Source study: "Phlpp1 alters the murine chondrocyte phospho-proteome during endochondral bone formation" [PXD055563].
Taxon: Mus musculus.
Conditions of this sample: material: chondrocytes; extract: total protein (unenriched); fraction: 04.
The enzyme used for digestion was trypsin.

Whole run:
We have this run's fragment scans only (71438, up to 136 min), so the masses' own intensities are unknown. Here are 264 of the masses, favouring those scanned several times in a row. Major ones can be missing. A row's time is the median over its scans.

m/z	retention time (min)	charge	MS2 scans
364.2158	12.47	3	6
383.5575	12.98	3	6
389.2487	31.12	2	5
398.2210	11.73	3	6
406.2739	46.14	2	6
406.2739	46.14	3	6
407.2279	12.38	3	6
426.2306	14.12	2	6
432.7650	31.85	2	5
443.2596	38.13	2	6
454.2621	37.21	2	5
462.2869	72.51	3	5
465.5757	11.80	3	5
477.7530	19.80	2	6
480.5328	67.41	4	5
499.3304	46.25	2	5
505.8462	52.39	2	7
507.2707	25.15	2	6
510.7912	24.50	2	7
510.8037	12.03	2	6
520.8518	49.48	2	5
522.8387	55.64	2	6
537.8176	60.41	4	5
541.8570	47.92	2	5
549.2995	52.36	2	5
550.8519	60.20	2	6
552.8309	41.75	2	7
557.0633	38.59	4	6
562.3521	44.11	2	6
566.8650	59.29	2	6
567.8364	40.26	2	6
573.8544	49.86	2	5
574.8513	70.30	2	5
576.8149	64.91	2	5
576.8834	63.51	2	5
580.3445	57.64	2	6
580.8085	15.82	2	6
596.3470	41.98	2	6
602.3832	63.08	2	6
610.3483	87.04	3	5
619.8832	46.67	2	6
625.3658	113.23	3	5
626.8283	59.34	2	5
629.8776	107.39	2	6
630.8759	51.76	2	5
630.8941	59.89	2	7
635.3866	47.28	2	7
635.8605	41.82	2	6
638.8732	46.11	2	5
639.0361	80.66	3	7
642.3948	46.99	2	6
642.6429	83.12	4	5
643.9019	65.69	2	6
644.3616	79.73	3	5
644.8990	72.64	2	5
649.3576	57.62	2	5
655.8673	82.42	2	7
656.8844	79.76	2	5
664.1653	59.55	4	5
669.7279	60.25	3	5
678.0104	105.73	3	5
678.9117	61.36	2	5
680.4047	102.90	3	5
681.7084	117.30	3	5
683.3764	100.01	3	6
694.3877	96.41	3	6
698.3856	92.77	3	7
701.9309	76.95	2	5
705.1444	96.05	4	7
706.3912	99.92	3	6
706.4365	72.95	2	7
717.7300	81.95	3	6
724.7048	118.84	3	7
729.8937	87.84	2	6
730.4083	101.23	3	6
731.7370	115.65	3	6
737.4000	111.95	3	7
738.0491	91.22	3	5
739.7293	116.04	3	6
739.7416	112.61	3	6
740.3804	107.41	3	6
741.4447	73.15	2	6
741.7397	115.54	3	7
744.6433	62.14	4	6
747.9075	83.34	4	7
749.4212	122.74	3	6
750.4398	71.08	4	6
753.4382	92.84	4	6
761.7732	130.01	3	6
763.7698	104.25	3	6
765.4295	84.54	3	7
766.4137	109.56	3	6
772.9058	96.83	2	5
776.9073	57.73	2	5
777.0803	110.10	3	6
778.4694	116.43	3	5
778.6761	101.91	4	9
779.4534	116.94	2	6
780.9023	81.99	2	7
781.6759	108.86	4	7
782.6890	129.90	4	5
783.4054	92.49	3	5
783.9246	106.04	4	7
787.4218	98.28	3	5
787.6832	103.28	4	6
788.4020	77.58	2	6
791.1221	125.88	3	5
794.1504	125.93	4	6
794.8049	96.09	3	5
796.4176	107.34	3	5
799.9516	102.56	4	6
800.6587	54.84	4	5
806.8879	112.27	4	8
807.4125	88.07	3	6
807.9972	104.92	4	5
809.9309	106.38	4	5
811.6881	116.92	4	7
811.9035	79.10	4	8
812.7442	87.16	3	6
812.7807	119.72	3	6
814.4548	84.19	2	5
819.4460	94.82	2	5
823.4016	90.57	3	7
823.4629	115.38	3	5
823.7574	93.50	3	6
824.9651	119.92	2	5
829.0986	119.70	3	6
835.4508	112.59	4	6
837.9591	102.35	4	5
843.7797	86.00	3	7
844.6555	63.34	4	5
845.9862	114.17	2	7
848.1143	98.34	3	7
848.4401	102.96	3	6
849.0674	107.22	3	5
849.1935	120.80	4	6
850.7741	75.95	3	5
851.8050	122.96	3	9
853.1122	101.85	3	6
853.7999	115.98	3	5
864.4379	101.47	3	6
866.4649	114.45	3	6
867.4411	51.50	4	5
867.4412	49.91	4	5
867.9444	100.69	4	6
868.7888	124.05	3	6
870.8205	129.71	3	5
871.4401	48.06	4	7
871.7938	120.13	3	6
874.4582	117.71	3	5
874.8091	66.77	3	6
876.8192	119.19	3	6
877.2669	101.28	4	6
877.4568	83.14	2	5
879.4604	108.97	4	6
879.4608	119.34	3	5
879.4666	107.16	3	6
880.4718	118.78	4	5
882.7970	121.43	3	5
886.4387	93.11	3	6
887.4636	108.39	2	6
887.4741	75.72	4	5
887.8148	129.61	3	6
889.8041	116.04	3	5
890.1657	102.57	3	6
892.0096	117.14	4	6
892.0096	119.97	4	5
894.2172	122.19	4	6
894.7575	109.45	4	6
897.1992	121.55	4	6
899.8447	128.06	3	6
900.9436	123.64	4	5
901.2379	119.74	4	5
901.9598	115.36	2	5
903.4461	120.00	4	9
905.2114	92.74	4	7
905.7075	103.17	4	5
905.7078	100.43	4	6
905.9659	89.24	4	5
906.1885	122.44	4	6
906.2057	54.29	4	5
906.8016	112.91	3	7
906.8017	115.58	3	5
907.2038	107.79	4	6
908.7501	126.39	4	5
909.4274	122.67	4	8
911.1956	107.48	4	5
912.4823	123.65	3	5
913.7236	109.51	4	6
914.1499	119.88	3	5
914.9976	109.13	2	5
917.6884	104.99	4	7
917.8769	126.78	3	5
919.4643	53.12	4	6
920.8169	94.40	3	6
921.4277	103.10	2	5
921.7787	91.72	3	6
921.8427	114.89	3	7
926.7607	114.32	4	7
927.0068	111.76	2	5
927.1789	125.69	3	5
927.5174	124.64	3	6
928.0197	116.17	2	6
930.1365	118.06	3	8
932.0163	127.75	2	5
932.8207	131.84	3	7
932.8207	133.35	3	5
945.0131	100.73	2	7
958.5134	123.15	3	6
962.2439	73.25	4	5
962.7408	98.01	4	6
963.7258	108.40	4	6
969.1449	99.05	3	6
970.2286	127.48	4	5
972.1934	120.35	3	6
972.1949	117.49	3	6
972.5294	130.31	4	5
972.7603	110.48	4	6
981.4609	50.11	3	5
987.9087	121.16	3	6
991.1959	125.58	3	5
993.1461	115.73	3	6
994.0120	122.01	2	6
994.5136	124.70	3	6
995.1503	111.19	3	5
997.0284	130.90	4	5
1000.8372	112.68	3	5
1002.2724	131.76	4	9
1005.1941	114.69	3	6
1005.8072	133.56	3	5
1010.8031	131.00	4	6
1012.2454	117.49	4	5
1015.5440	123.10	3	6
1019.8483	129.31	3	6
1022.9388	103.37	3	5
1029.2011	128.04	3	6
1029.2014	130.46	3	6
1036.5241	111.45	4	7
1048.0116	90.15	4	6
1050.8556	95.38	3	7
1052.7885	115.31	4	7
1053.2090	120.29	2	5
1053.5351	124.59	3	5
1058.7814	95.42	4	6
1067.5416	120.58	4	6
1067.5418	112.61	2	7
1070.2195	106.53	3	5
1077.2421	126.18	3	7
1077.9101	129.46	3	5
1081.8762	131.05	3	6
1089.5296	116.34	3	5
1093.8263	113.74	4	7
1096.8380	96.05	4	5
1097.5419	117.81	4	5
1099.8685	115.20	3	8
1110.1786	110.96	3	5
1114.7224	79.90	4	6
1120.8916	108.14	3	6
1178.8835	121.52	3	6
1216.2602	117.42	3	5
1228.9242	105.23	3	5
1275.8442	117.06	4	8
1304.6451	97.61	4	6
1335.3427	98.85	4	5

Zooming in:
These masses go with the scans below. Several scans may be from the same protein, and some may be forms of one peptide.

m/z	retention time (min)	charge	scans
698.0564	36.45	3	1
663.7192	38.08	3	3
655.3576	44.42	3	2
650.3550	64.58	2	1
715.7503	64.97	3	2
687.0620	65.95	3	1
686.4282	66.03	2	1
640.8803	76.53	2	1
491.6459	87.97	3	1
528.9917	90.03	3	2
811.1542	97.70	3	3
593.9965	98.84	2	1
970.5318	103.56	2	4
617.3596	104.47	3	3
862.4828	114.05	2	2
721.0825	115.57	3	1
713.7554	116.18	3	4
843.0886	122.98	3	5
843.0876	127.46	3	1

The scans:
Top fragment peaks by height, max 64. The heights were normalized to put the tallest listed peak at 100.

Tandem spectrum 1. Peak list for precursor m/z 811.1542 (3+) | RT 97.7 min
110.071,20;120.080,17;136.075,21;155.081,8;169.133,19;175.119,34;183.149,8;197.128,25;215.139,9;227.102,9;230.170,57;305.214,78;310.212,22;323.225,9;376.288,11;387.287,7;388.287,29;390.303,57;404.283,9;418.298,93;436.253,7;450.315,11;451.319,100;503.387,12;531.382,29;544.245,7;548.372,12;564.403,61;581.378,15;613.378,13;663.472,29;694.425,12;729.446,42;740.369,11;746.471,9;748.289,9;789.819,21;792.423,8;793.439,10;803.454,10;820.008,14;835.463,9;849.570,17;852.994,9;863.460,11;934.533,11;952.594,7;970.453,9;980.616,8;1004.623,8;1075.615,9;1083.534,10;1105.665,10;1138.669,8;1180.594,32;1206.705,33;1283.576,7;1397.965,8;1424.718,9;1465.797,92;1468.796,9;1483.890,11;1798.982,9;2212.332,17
Annotation:
451.319  y1 +K[+304.2071]
564.403  y2 +L
663.472  y3 +V
849.570  y5 +SV
980.616  y6 +M
1206.705  y8 +PE
820.008  y9(2+) +K[+304.2071]
418.298  b1 +[+304.2071]-I
531.382  b2 +L
793.439  b4 +M[+15.9949]D
613.378  b5(2+) +K[+304.2071]
835.463  b9(2+)
934.533  b11(2+) +VV
729.446  b4-64
390.303  a1
503.387  a2
789.819  prec-64(3+)
544.245  internal-PEMSV
792.423  internal-M[+15.9949]DK[+304.2071]P
305.214  cleaved tag
Top hit: [+304.2071]-ILM[+15.9949]DK[+304.2071]PEMSVVLK[+304.2071] - 99%

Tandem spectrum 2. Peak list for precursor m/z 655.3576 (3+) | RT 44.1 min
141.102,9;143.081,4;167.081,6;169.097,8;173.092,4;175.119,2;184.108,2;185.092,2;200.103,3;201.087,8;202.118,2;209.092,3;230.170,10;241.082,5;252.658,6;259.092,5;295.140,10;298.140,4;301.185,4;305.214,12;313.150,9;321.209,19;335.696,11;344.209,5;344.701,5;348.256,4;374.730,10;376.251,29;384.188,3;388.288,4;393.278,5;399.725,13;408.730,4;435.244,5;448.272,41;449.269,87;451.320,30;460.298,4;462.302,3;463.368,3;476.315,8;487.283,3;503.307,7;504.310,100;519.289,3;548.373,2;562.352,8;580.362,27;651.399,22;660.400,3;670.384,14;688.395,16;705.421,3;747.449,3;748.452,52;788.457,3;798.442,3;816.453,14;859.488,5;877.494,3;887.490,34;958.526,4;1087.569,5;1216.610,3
Annotation:
451.320  y1 +K[+304.2071]
580.362  y2 +E
651.399  y3 +A
748.452  y4 +P
374.730  y4(2+)
877.494  y5 +E
376.251  b1 +[+304.2071]-A
504.310  b2 +Q
688.395  b4 +PS
816.453  b5 +Q
887.490  b6 +A
958.526  b7 +A
1087.569  b8 +E
1216.610  b9 +E
562.352  y2-18
859.488  y5-18
487.283  b2-17
670.384  b4-18
798.442  b5-18
348.256  a1
476.315  a2
660.400  a4
788.457  a5
141.102  internal-PA-28
143.081  internal-AA
167.081  internal-PS-18
169.097  internal-PA
173.092  internal-AE-28
185.092  internal-PS
200.103  internal-QA
201.087  internal-AE
241.082  internal-EE-18
259.092  internal-EE
295.140  internal-QPS-18
298.140  internal-EPA
313.150  internal-QPS
384.188  internal-PSQA
305.214  cleaved tag
Top hit: [+304.2071]-AQPSQAAEEPAEK[+304.2071] - 99%

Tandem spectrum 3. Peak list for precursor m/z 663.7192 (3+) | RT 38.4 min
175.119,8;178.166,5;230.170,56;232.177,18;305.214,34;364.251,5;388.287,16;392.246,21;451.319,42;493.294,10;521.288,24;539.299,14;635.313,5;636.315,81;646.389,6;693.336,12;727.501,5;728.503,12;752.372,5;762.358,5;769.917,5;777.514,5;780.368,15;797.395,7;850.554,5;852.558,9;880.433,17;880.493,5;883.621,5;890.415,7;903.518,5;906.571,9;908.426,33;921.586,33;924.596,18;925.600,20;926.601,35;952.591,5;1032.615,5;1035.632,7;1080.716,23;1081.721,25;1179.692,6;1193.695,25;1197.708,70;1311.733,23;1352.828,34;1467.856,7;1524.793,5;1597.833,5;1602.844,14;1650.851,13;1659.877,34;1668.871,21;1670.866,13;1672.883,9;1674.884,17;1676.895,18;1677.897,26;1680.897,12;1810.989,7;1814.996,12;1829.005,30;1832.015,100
Annotation:
451.319  y1 +K[+304.2071]
883.621  y2 +K[+304.2071]
1081.721  y4 +PT
392.246  b1 +[+304.2071]-S
521.288  b2 +E
636.315  b3 +N[+0.9840]
693.336  b4 +G
780.368  b5 +S
908.426  b6 +Q
769.917  b9(2+) +PTK[+304.2071]
762.358  b5-18
890.415  b6-18
364.251  a1
493.294  a2
752.372  a5
880.433  a6
305.214  cleaved tag
Top hit: [+304.2071]-SEN[+0.9840]GSQPTK[+304.2071]K[+304.2071] - 99%

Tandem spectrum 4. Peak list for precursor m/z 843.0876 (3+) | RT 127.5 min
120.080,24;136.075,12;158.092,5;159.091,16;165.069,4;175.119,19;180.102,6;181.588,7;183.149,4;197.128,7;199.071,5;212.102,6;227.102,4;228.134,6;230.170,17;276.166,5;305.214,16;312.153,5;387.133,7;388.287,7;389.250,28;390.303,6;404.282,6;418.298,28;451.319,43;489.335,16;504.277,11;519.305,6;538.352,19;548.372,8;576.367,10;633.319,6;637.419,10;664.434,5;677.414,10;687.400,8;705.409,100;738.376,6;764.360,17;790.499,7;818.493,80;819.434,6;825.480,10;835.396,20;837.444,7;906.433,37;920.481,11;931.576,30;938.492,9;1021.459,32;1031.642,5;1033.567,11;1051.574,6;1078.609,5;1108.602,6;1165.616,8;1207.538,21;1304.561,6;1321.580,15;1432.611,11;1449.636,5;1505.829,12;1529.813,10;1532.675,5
Annotation:
175.119  y1 +R
276.166  y2 +T
389.250  y3 +L
504.277  y4 +D
633.319  y5 +E
764.360  y6 +M
835.396  y7 +A
906.433  y8 +A
1021.459  y9 +D
1207.538  y10 +W
1321.580  y11 +N
1449.636  y12 +Q
418.298  b1 +[+304.2071]-L
489.335  b2 +A
576.367  b3 +S
705.409  b4 +E
818.493  b5 +I
931.576  b6 +L
1078.609  b7 +M[+15.9949]
158.092  y1-17
1304.561  y11-17
1432.611  y12-17
1532.675  y13-64
687.400  b4-18
390.303  a1
548.372  a3
677.414  a4
790.499  a5
159.091  immonium W
305.214  cleaved tag
Top hit: [+304.2071]-LASEILM[+15.9949]QNWDAAMEDLTR - 99%

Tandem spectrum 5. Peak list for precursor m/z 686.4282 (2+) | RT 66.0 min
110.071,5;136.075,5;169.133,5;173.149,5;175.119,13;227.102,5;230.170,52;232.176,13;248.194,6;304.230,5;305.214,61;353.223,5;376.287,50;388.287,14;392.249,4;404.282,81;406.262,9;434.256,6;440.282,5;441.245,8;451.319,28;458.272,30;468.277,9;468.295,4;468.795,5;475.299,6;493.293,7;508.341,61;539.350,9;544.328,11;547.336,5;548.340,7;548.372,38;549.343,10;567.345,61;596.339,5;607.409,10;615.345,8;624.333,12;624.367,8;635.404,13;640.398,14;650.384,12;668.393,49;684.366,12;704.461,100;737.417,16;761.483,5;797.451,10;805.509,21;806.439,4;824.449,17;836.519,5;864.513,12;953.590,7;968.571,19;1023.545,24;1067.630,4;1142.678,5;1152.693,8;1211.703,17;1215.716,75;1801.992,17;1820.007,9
Annotation:
451.319  y1 +K[+304.2071]
508.341  y2 +G
607.409  y3 +V
704.461  y4 +P
805.509  y5 +T
968.571  y6 +Y
404.282  b1 +[+304.2071]-V
567.345  b2 +Y
668.393  b3 +T
864.513  b5 +PV
650.384  b3-18
376.287  a1
539.350  a2
640.398  a3
836.519  a5
136.075  immonium Y
305.214  cleaved tag
Top hit: [+304.2071]-VYTPVGK[+304.2071] - 99%
Probably mixed in: [+304.2071]-TSMLSPK[+304.2071] [z=2] - b2 493.293, y2 548.372, b3 624.333, y3 635.404, b4 737.417, b5 824.449

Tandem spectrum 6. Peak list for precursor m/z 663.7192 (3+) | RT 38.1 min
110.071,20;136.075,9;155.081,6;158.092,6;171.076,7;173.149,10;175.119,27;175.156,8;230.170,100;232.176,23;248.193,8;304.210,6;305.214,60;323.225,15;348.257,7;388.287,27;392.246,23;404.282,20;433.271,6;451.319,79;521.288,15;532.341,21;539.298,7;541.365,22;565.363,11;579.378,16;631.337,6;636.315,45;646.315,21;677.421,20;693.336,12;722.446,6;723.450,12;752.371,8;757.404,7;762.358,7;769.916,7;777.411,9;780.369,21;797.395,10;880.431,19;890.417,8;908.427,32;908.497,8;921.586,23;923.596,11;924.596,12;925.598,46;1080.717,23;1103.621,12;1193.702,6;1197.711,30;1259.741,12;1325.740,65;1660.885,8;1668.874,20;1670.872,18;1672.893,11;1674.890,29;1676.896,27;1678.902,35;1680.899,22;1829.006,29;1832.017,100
Same precursor as scan 3 and at about the same time. Recurring here: that scan's b1, b2, b3, b4, b5, b6, b9(2+) and y1.
Annotation:
451.319  y1 +K[+304.2071]
541.365  y4(2+) +PTK[+304.2071]
677.421  y7(2+) +GSQ
392.246  b1 +[+304.2071]-S
521.288  b2 +E
636.315  b3 +N[+0.9840]
693.336  b4 +G
780.369  b5 +S
908.427  b6 +Q
769.916  b9(2+) +PTK[+304.2071]
762.358  b5-18
890.417  b6-18
752.371  a5
880.431  a6
305.214  cleaved tag
Top hit: [+304.2071]-SEN[+0.9840]GSQPTK[+304.2071]K[+304.2071] - 99%

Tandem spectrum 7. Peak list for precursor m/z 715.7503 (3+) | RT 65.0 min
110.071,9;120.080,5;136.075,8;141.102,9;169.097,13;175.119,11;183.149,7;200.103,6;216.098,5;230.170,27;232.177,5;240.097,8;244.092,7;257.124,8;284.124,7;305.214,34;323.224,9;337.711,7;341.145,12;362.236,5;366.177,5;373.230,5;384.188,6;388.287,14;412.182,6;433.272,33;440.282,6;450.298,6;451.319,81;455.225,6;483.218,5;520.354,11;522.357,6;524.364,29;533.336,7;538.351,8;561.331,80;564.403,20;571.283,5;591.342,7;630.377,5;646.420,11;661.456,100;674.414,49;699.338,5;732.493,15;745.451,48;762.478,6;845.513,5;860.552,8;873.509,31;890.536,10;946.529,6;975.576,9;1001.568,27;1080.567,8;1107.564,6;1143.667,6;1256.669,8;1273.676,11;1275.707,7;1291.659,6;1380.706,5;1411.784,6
Annotation:
451.319  y1 +K[+304.2071]
564.403  y2 +L
661.456  y3 +P
732.493  y4 +A
860.552  y6 +GA
975.576  y7 +N[+0.9840]
1143.667  y9 +PA
433.272  b1 +[+304.2071]-Q
561.331  b2 +Q
674.414  b3 +L
745.451  b4 +A
873.509  b5 +Q
1001.568  b6 +Q
533.336  a2
646.420  a3
845.513  a5
141.102  internal-PA-28
169.097  internal-PA
200.103  internal-AQ
244.092  internal-AN[+0.9840]G
257.124  internal-QQ
284.124  internal-PAN[+0.9840]
341.145  internal-PAN[+0.9840]G
412.182  internal-QPAN[+0.9840]
483.218  internal-PAN[+0.9840]GAA
305.214  cleaved tag
Top hit: [+304.2071]-QQLAQQPAN[+0.9840]GAAPLK[+304.2071] selected as M+1 - 90%

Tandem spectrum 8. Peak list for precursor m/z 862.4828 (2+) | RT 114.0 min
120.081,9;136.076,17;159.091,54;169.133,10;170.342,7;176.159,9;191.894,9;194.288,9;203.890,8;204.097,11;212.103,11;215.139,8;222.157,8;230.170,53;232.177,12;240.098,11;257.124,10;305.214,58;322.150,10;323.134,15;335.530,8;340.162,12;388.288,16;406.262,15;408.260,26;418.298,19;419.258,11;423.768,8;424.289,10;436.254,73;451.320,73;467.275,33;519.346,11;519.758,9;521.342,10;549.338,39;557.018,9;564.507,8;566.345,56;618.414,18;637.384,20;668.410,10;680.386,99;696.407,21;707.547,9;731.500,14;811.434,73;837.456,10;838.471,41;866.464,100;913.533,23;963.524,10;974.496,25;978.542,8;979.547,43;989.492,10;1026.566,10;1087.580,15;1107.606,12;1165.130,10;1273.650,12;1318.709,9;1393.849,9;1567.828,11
Annotation:
451.320  y1 +K[+304.2071]
566.345  y2 +D
637.384  y3 +A
913.533  y5 +YL
436.254  b1 +[+304.2071]-M
549.338  b2 +L
696.407  b3 +F
811.434  b4 +D
974.496  b5 +Y
1087.580  b6 +L
1273.650  b8 +AD
408.260  a1
521.342  a2
668.410  a3
120.081  immonium F
136.076  immonium Y
305.214  cleaved tag
Top hit: [+304.2071]-MLFDYLADK[+304.2071] - 99%

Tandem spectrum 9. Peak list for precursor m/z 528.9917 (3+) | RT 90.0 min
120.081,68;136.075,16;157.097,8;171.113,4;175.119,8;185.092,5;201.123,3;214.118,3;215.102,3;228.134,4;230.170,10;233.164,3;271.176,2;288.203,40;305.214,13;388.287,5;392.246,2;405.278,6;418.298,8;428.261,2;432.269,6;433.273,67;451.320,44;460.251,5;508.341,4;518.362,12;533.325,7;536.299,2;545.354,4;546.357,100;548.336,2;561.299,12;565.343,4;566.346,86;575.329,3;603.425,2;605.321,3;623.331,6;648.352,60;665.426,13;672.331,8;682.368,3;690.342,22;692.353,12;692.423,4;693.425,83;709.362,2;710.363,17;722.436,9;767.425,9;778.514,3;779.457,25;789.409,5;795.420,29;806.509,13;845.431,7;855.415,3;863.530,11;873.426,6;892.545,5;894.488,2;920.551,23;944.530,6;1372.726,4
Annotation:
451.320  y1 +K[+304.2071]
566.346  y2 +D
722.436  y4 +GV
779.457  y5 +G
892.545  y6 +L
433.273  b1 +[+304.2071]-Q
546.357  b2 +I
693.425  b3 +F
806.509  b4 +L
863.530  b5 +G
920.551  b6 +G
548.336  y2-18
405.278  a1
518.362  a2
778.514  a4
157.097  internal-GV
171.113  internal-LG
214.118  internal-GGV
215.102  internal-VD
228.134  internal-LGG
120.081  immonium F
305.214  cleaved tag
Top hit: [+304.2071]-QIFLGGVDK[+304.2071] - 99%

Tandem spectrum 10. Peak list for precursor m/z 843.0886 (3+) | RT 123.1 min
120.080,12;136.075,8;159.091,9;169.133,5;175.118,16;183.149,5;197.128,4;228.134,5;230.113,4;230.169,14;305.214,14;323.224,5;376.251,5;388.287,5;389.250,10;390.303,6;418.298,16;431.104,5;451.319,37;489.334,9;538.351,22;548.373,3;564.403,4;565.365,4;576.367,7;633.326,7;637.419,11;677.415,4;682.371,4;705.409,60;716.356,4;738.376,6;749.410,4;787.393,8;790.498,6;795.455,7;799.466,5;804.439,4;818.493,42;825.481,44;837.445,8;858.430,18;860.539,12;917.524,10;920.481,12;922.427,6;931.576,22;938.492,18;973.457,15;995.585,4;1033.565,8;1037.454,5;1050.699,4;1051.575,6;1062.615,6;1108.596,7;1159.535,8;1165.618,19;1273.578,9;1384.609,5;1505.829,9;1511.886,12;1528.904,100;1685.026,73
Same precursor as scan 4, but 4 min earlier. A modification may sit on another residue here, which would move the fragments between the two sites. Recurring here: that scan's b1, b2, b3, b4, b5, b6, y1 and y3.
Annotation:
175.118  y1 +R
389.250  y3 +LT
922.427  y8
1037.454  y9 +D
418.298  b1 +[+304.2071]-L
489.334  b2 +A
576.367  b3 +S
705.409  b4 +E
818.493  b5 +I
931.576  b6 +L
1062.615  b7 +M
716.356  y6-64
787.393  y7-64
858.430  y8-64
973.457  y9-64
1159.535  y10-64
1273.578  y11-64
390.303  a1
548.373  a3
677.415  a4
790.498  a5
159.091  immonium W
305.214  cleaved tag
Top hit: [+304.2071]-LASEILMQNWDAAM[+15.9949]EDLTR - 99%

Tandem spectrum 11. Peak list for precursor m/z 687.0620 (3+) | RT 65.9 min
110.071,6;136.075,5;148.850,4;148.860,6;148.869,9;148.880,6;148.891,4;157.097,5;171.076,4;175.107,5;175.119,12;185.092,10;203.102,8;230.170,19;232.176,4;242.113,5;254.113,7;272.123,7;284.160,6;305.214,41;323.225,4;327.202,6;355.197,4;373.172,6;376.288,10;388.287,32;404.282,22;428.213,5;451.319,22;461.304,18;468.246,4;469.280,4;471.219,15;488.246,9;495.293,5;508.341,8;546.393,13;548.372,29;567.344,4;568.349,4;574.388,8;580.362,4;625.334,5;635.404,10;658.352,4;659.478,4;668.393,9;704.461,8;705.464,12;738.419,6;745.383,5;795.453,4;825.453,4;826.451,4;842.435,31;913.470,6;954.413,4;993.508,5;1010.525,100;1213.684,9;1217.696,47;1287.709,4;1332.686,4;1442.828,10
Annotation:
451.319  y1 +K[+304.2071]
508.341  y2 +G
704.461  y4 +PV
136.075  immonium Y
305.214  cleaved tag
705.464  y4 isotope
Top hit: [+304.2071]-DGVC[+57.0215]VRVYTPVGK[+304.2071] selected as M+1 - 35%

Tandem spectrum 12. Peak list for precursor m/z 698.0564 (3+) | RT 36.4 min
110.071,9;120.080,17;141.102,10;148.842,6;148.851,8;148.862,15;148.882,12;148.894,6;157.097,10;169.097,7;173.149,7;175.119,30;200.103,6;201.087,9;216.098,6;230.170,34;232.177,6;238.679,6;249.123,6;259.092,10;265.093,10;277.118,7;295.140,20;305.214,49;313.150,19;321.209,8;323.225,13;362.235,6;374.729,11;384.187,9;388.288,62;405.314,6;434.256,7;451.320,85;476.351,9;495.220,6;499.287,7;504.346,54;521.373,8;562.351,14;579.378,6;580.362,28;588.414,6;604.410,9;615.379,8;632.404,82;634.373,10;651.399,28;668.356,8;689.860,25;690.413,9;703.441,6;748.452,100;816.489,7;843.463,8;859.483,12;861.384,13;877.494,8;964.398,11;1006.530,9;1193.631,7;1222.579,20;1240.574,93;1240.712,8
Compared with scan 2, the neutral mass is about 128.10 Da heavier. Recurring here: scan 2's y1, y2, y3, y4, y4(2+) and y5. Shifted by that mass: scan 2's b1 to 504.346 (b2 here), b2 to 632.404 (b3 here), b4 to 816.489 (b5 here).
Annotation:
451.320  y1 +K[+304.2071]
580.362  y2 +E
651.399  y3 +A
748.452  y4 +P
374.729  y4(2+)
877.494  y5 +E
1006.530  y6 +E
504.346  b2 +K[+304.2071]A
632.404  b3 +Q
816.489  b5 +PS
562.351  y2-18
634.373  y3-17
859.483  y5-18
615.379  b3-17
499.287  b7-18(2+)
405.314  a1
476.351  a2
604.410  a3
141.102  internal-PA-28
169.097  internal-PA
200.103  internal-AQ
201.087  internal-AE
216.098  internal-SQ
259.092  internal-EE
295.140  internal-QPS-18
313.150  internal-QPS
384.187  internal-AQPS
305.214  cleaved tag
Top hit: K[+304.2071]AQPSQAAEEPAEK[+304.2071] - 90% / [+304.2071]-KAQPSQAAEEPAEK[+304.2071] - 10%
Same sequence; the site is what is uncertain.

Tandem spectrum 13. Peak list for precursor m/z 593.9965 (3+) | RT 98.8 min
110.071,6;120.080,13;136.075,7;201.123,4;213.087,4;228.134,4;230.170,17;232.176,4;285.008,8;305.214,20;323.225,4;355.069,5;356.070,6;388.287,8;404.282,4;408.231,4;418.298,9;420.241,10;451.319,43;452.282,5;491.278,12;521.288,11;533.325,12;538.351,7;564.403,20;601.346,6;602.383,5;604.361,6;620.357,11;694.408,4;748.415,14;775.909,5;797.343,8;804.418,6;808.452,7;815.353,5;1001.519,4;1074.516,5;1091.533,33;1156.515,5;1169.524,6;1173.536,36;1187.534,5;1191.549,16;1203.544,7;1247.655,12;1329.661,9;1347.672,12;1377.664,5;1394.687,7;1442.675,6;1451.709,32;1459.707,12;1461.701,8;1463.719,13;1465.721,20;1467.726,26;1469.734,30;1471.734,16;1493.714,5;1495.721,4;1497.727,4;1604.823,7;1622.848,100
Annotation: -
Top hit: no peptide assigned

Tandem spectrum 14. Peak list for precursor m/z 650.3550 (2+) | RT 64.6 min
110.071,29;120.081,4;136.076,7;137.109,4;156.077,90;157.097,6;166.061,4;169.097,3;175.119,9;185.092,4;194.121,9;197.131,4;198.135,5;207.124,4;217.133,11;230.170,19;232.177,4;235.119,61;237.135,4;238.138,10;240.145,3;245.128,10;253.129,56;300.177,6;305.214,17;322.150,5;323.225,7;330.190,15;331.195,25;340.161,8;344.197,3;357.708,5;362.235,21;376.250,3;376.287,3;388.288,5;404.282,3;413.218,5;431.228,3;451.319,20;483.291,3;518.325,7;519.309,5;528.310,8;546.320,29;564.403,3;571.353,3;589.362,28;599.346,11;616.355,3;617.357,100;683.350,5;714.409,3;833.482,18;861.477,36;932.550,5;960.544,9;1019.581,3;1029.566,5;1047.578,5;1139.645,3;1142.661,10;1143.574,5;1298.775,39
Annotation:
156.077  y1 +H
253.129  y2 +P
340.161  y3 +S
683.350  y6 +PFV
362.235  b1 +[+304.2071]-G
546.320  b3 +PS
617.357  b4 +A
714.409  b5 +P
861.477  b6 +F
960.544  b7 +V
1047.578  b8 +S
235.119  y2-18
322.150  y3-18
528.310  b3-18
599.346  b4-18
1029.566  b8-18
518.325  a3
589.362  a4
833.482  a6
932.550  a7
1019.581  a8
157.097  internal-PS-28
169.097  internal-AP
185.092  internal-PS
217.133  internal-PF-28
245.128  internal-PF
344.197  internal-PFV
431.228  internal-PFVS
110.071  immonium H
120.081  immonium F
305.214  cleaved tag
Top hit: [+304.2071]-GPSAPFVSPH - 99%

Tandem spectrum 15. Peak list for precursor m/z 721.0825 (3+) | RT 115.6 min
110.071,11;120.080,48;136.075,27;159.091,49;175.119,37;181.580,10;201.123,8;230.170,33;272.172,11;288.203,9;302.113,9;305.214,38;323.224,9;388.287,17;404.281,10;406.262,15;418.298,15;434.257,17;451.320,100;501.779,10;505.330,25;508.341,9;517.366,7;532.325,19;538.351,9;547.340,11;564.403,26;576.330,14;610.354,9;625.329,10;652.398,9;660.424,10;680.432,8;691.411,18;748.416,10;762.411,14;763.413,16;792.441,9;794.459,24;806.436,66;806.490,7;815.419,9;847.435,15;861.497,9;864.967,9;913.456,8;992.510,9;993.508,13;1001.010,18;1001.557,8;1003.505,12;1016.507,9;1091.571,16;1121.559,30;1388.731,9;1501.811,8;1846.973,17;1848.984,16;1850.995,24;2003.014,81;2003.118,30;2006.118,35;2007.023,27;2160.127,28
Annotation:
451.320  y1 +K[+304.2071]
538.351  y2 +S
680.432  y4 +AA
1388.731  y11
1501.811  y12 +L
434.257  b1 +[+304.2071]-E
547.340  b2 +L
660.424  b3 +L
406.262  a1
305.214  cleaved tag
Top hit: [+304.2071]-ELLLSAIDSVNAASK[+304.2071] with a sodium ion in place of a proton (+21.982 Da); the site is not settled - 90%

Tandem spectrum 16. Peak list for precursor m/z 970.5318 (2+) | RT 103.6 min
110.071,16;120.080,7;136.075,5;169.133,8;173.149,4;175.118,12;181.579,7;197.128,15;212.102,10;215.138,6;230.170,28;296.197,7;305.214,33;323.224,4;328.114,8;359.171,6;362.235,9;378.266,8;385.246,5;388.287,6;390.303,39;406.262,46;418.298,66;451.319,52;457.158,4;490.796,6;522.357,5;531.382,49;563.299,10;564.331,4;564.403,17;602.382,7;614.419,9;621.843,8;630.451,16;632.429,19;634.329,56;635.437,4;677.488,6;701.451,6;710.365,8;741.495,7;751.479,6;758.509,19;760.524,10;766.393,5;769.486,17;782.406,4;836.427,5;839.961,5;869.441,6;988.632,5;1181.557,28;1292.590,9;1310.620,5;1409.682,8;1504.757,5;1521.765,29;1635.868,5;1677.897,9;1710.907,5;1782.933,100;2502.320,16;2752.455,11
Annotation:
175.118  y1 +R
634.329  y5
1181.557  y10
1521.765  y13 +LVQ
418.298  b1 +[+304.2071]-I
531.382  b2 +L
630.451  b3 +V
758.509  b4 +Q
1292.590  y11-17
390.303  a1
359.171  internal-TWA
120.080  immonium F
305.214  cleaved tag
Top hit: [+304.2071]-ILVQPTFSDTWATR selected as M+1 - 65%

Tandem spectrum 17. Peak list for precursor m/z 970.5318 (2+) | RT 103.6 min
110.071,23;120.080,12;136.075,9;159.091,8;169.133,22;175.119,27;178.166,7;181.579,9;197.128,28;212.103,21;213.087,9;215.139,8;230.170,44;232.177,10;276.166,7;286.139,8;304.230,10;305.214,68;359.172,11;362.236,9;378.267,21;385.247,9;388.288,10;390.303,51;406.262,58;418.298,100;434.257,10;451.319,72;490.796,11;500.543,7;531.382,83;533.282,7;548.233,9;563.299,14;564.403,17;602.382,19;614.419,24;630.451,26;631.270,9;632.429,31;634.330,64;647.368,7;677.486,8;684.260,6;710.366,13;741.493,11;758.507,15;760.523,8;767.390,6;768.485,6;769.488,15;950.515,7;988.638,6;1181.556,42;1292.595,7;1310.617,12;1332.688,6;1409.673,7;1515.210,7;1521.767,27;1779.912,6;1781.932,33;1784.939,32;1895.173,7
Annotation:
175.119  y1 +R
276.166  y2 +T
533.282  y4 +WA
634.330  y5 +T
1181.556  y10
1521.767  y13 +LVQ
418.298  b1 +[+304.2071]-I
531.382  b2 +L
630.451  b3 +V
758.507  b4 +Q
1292.595  y11-17
390.303  a1
359.172  internal-TWA
548.233  internal-PTFSD
120.080  immonium F
159.091  immonium W
305.214  cleaved tag
Top hit: [+304.2071]-ILVQPTFSDTWATR selected as M+1 - 99%

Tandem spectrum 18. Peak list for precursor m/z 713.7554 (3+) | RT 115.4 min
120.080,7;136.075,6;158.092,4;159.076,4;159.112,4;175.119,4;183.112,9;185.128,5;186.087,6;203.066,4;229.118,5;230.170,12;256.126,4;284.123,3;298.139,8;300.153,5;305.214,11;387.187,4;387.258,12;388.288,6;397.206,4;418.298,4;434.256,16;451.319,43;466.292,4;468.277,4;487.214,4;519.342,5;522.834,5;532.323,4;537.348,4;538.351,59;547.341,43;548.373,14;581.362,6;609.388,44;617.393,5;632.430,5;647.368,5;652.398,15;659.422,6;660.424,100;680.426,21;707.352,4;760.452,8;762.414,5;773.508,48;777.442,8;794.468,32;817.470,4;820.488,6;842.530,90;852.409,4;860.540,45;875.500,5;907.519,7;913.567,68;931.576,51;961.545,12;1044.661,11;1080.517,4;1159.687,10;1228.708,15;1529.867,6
Relative to scan 15, this peptide measures about 21.98 Da lighter. Recurring here: scan 15's b1, b2, b3, y1, y2 and y4.
Annotation:
451.319  y1 +K[+304.2071]
538.351  y2 +S
609.388  y3 +A
680.426  y4 +A
794.468  y5 +N
434.256  b1 +[+304.2071]-E
547.341  b2 +L
660.424  b3 +L
773.508  b4 +L
860.540  b5 +S
931.576  b6 +A
1044.661  b7 +I
1159.687  b8 +D
777.442  y5-17
842.530  b5-18
913.567  b6-18
1228.708  b9-18
519.342  a2
632.430  a3
158.092  internal-NA-28
159.076  internal-SA
185.128  internal-AI
186.087  internal-NA
203.066  internal-DS
229.118  internal-ID
300.153  internal-AID
387.187  internal-SAID
305.214  cleaved tag
Top hit: [+304.2071]-ELLLSAIDSVNAASK[+304.2071] - 99%

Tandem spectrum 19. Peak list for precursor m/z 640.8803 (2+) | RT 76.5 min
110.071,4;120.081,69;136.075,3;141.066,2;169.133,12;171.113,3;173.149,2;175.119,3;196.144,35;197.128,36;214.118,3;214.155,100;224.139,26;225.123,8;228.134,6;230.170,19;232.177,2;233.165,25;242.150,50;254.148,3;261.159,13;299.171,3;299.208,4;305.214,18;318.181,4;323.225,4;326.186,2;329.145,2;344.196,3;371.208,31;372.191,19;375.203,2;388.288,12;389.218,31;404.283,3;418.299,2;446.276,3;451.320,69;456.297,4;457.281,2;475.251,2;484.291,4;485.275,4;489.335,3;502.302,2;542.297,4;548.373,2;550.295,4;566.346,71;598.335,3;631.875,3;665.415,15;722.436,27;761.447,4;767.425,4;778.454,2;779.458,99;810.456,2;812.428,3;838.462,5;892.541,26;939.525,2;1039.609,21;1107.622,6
Compared with scan 9, the neutral mass is about 304.21 Da lighter. The peaks in common include that scan's y1, y2, y4, y5 and y6. Moved by the same mass: scan 9's b2 to 242.150, b3 to 389.218, b4 to 502.302.
Annotation:
451.320  y1 +K[+304.2071]
566.346  y2 +D
665.415  y3 +V
722.436  y4 +G
779.458  y5 +G
892.541  y6 +L
1039.609  y7 +F
242.150  b2 +QI
389.218  b3 +F
502.302  b4 +L
761.447  y5-18
224.139  b2-18
225.123  b2-17
371.208  b3-18
372.191  b3-17
484.291  b4-18
485.275  b4-17
542.297  b5-17
598.335  b6-18
812.428  b8-18
214.155  a2
631.875  prec-18(2+)
171.113  internal-LG
214.118  internal-GGV
228.134  internal-LGG
233.165  internal-IF-28
261.159  internal-IF
318.181  internal-FLG
329.145  internal-GGVD
375.203  internal-FLGG
120.081  immonium F
305.214  cleaved tag
Top hit: QIFLGGVDK[+304.2071] - 99%

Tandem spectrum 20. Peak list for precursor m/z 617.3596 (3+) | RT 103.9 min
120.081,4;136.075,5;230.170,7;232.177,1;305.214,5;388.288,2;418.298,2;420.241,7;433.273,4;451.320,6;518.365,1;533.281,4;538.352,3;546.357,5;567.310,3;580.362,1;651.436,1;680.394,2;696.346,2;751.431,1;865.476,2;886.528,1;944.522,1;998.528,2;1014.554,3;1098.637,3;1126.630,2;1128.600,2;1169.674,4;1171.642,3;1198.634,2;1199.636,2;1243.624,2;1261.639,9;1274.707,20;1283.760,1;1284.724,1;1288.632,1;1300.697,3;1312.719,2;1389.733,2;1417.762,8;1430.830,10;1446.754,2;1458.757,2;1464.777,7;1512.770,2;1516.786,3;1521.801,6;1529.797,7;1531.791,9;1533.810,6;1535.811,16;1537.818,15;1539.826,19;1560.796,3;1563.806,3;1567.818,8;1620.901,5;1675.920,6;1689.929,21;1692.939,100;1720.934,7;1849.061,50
Annotation: -
Top hit: unknown

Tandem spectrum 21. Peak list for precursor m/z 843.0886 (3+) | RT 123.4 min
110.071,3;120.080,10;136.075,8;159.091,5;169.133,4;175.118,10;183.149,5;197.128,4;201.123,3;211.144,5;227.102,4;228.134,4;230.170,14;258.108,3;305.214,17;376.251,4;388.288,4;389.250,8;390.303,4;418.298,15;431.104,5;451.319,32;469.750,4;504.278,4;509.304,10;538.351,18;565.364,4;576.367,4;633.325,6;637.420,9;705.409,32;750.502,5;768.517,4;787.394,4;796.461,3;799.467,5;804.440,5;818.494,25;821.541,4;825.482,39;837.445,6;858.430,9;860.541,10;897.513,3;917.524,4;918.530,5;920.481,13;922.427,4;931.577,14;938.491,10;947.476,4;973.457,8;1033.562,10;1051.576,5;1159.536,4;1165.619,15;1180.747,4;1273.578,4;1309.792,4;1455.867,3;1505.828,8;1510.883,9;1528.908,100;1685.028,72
The same precursor as scan 10 and at about the same time. The peaks in common include scan 10's b1, b3, b4, b5, b6, y1, y3 and y8.
Annotation:
175.118  y1 +R
389.250  y3 +LT
504.278  y4 +D
633.325  y5 +E
922.427  y8 +AAM[+15.9949]
418.298  b1 +[+304.2071]-L
576.367  b3 +AS
705.409  b4 +E
818.494  b5 +I
931.577  b6 +L
787.394  y7-64
858.430  y8-64
973.457  y9-64
1159.536  y10-64
1273.578  y11-64
390.303  a1
159.091  immonium W
305.214  cleaved tag
Top hit: [+304.2071]-LASEILMQNWDAAM[+15.9949]EDLTR - 95%

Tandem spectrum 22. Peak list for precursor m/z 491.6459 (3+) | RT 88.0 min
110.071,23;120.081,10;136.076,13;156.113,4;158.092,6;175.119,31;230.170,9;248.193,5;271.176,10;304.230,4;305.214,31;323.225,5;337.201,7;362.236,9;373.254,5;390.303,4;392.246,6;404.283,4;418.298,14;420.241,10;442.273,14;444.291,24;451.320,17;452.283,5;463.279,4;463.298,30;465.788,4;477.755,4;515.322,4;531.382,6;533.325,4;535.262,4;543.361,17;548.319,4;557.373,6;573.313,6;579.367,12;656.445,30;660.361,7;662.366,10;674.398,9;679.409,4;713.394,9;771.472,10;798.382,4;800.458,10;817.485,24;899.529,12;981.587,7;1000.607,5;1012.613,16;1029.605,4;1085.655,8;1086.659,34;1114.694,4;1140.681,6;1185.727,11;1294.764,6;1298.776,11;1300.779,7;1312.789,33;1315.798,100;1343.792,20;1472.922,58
Annotation:
175.119  y1 +R
444.291  y4 +GVL
543.361  y5 +V
656.445  y6 +I
771.472  y7 +D
899.529  y8 +Q
1012.613  y9 +I
817.485  b4
465.788  b5(2+) +I
515.322  b6(2+) +V
1086.659  b7 +G
1185.727  b8 +V
158.092  y1-17
271.176  y2-17
557.373  b2-17
800.458  b4-17
1472.922  prec
305.214  cleaved tag
Top hit: [+304.2071]-RIQDIVGVLR - 99%

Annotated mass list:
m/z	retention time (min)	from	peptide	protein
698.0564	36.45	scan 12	K[+304.2071]AQPSQAAEEPAEK[+304.2071] (site uncertain)	Psma1
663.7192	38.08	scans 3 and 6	[+304.2071]-SEN[+0.9840]GSQPTK[+304.2071]K[+304.2071]	Nop2
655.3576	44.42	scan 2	[+304.2071]-AQPSQAAEEPAEK[+304.2071]	Psma1
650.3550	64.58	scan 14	[+304.2071]-GPSAPFVSPH	Nop2
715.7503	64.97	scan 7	[+304.2071]-QQLAQQPAN[+0.9840]GAAPLK[+304.2071] selected as M+1	Nop2
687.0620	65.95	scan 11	[+304.2071]-DGVC[+57.0215]VRVYTPVGK[+304.2071] selected as M+1 (only a guess)	Npepps, if the peptide is right
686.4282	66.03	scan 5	[+304.2071]-VYTPVGK[+304.2071]	Npepps
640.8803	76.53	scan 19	QIFLGGVDK[+304.2071]	Slc25a5
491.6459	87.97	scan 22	[+304.2071]-RIQDIVGVLR	Nop2
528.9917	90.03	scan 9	[+304.2071]-QIFLGGVDK[+304.2071]	Slc25a5
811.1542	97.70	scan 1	[+304.2071]-ILM[+15.9949]DK[+304.2071]PEMSVVLK[+304.2071]	Npepps
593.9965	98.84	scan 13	unassigned	-
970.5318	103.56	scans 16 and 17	[+304.2071]-ILVQPTFSDTWATR selected as M+1	Kif13b
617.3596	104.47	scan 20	unassigned	-
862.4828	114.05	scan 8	[+304.2071]-MLFDYLADK[+304.2071]	Eif3e
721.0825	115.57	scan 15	[+304.2071]-ELLLSAIDSVNAASK[+304.2071] with a sodium ion in place of a proton (+21.982 Da) (unlocalised)	Nop2
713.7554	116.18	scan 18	[+304.2071]-ELLLSAIDSVNAASK[+304.2071]	Nop2
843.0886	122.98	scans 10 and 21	[+304.2071]-LASEILMQNWDAAM[+15.9949]EDLTR	Eif3e
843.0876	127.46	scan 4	[+304.2071]-LASEILM[+15.9949]QNWDAAMEDLTR	Eif3e

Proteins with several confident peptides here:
- Scans 1 and 5: 2 peptides of Puromycin-sensitive aminopeptidase (Npepps, Q11011). These scans cover residues 269-275 and 560-572 of its 920 residues. Scan 11 may belong here too.
- Scans 2 and 12: 2 peptides of Proteasome subunit alpha type-1 (Psma1, Q9R1P4). These scans cover residues 243-256 of its 263 residues.
- Scans 3, 6, 7, 14, 15, 18 and 22: 5 peptides of 28S rRNA (cytosine-C(5))-methyltransferase (Nop2, Q922K7). These scans cover residues 227-236, 478-492, 602-611, 739-753 and 760-769 of its 793 residues.
- Scans 4, 8, 10 and 21: 2 peptides of Eukaryotic translation initiation factor 3 subunit E (Eif3e, P60229). These scans cover residues 112-120 and 173-191 of its 445 residues.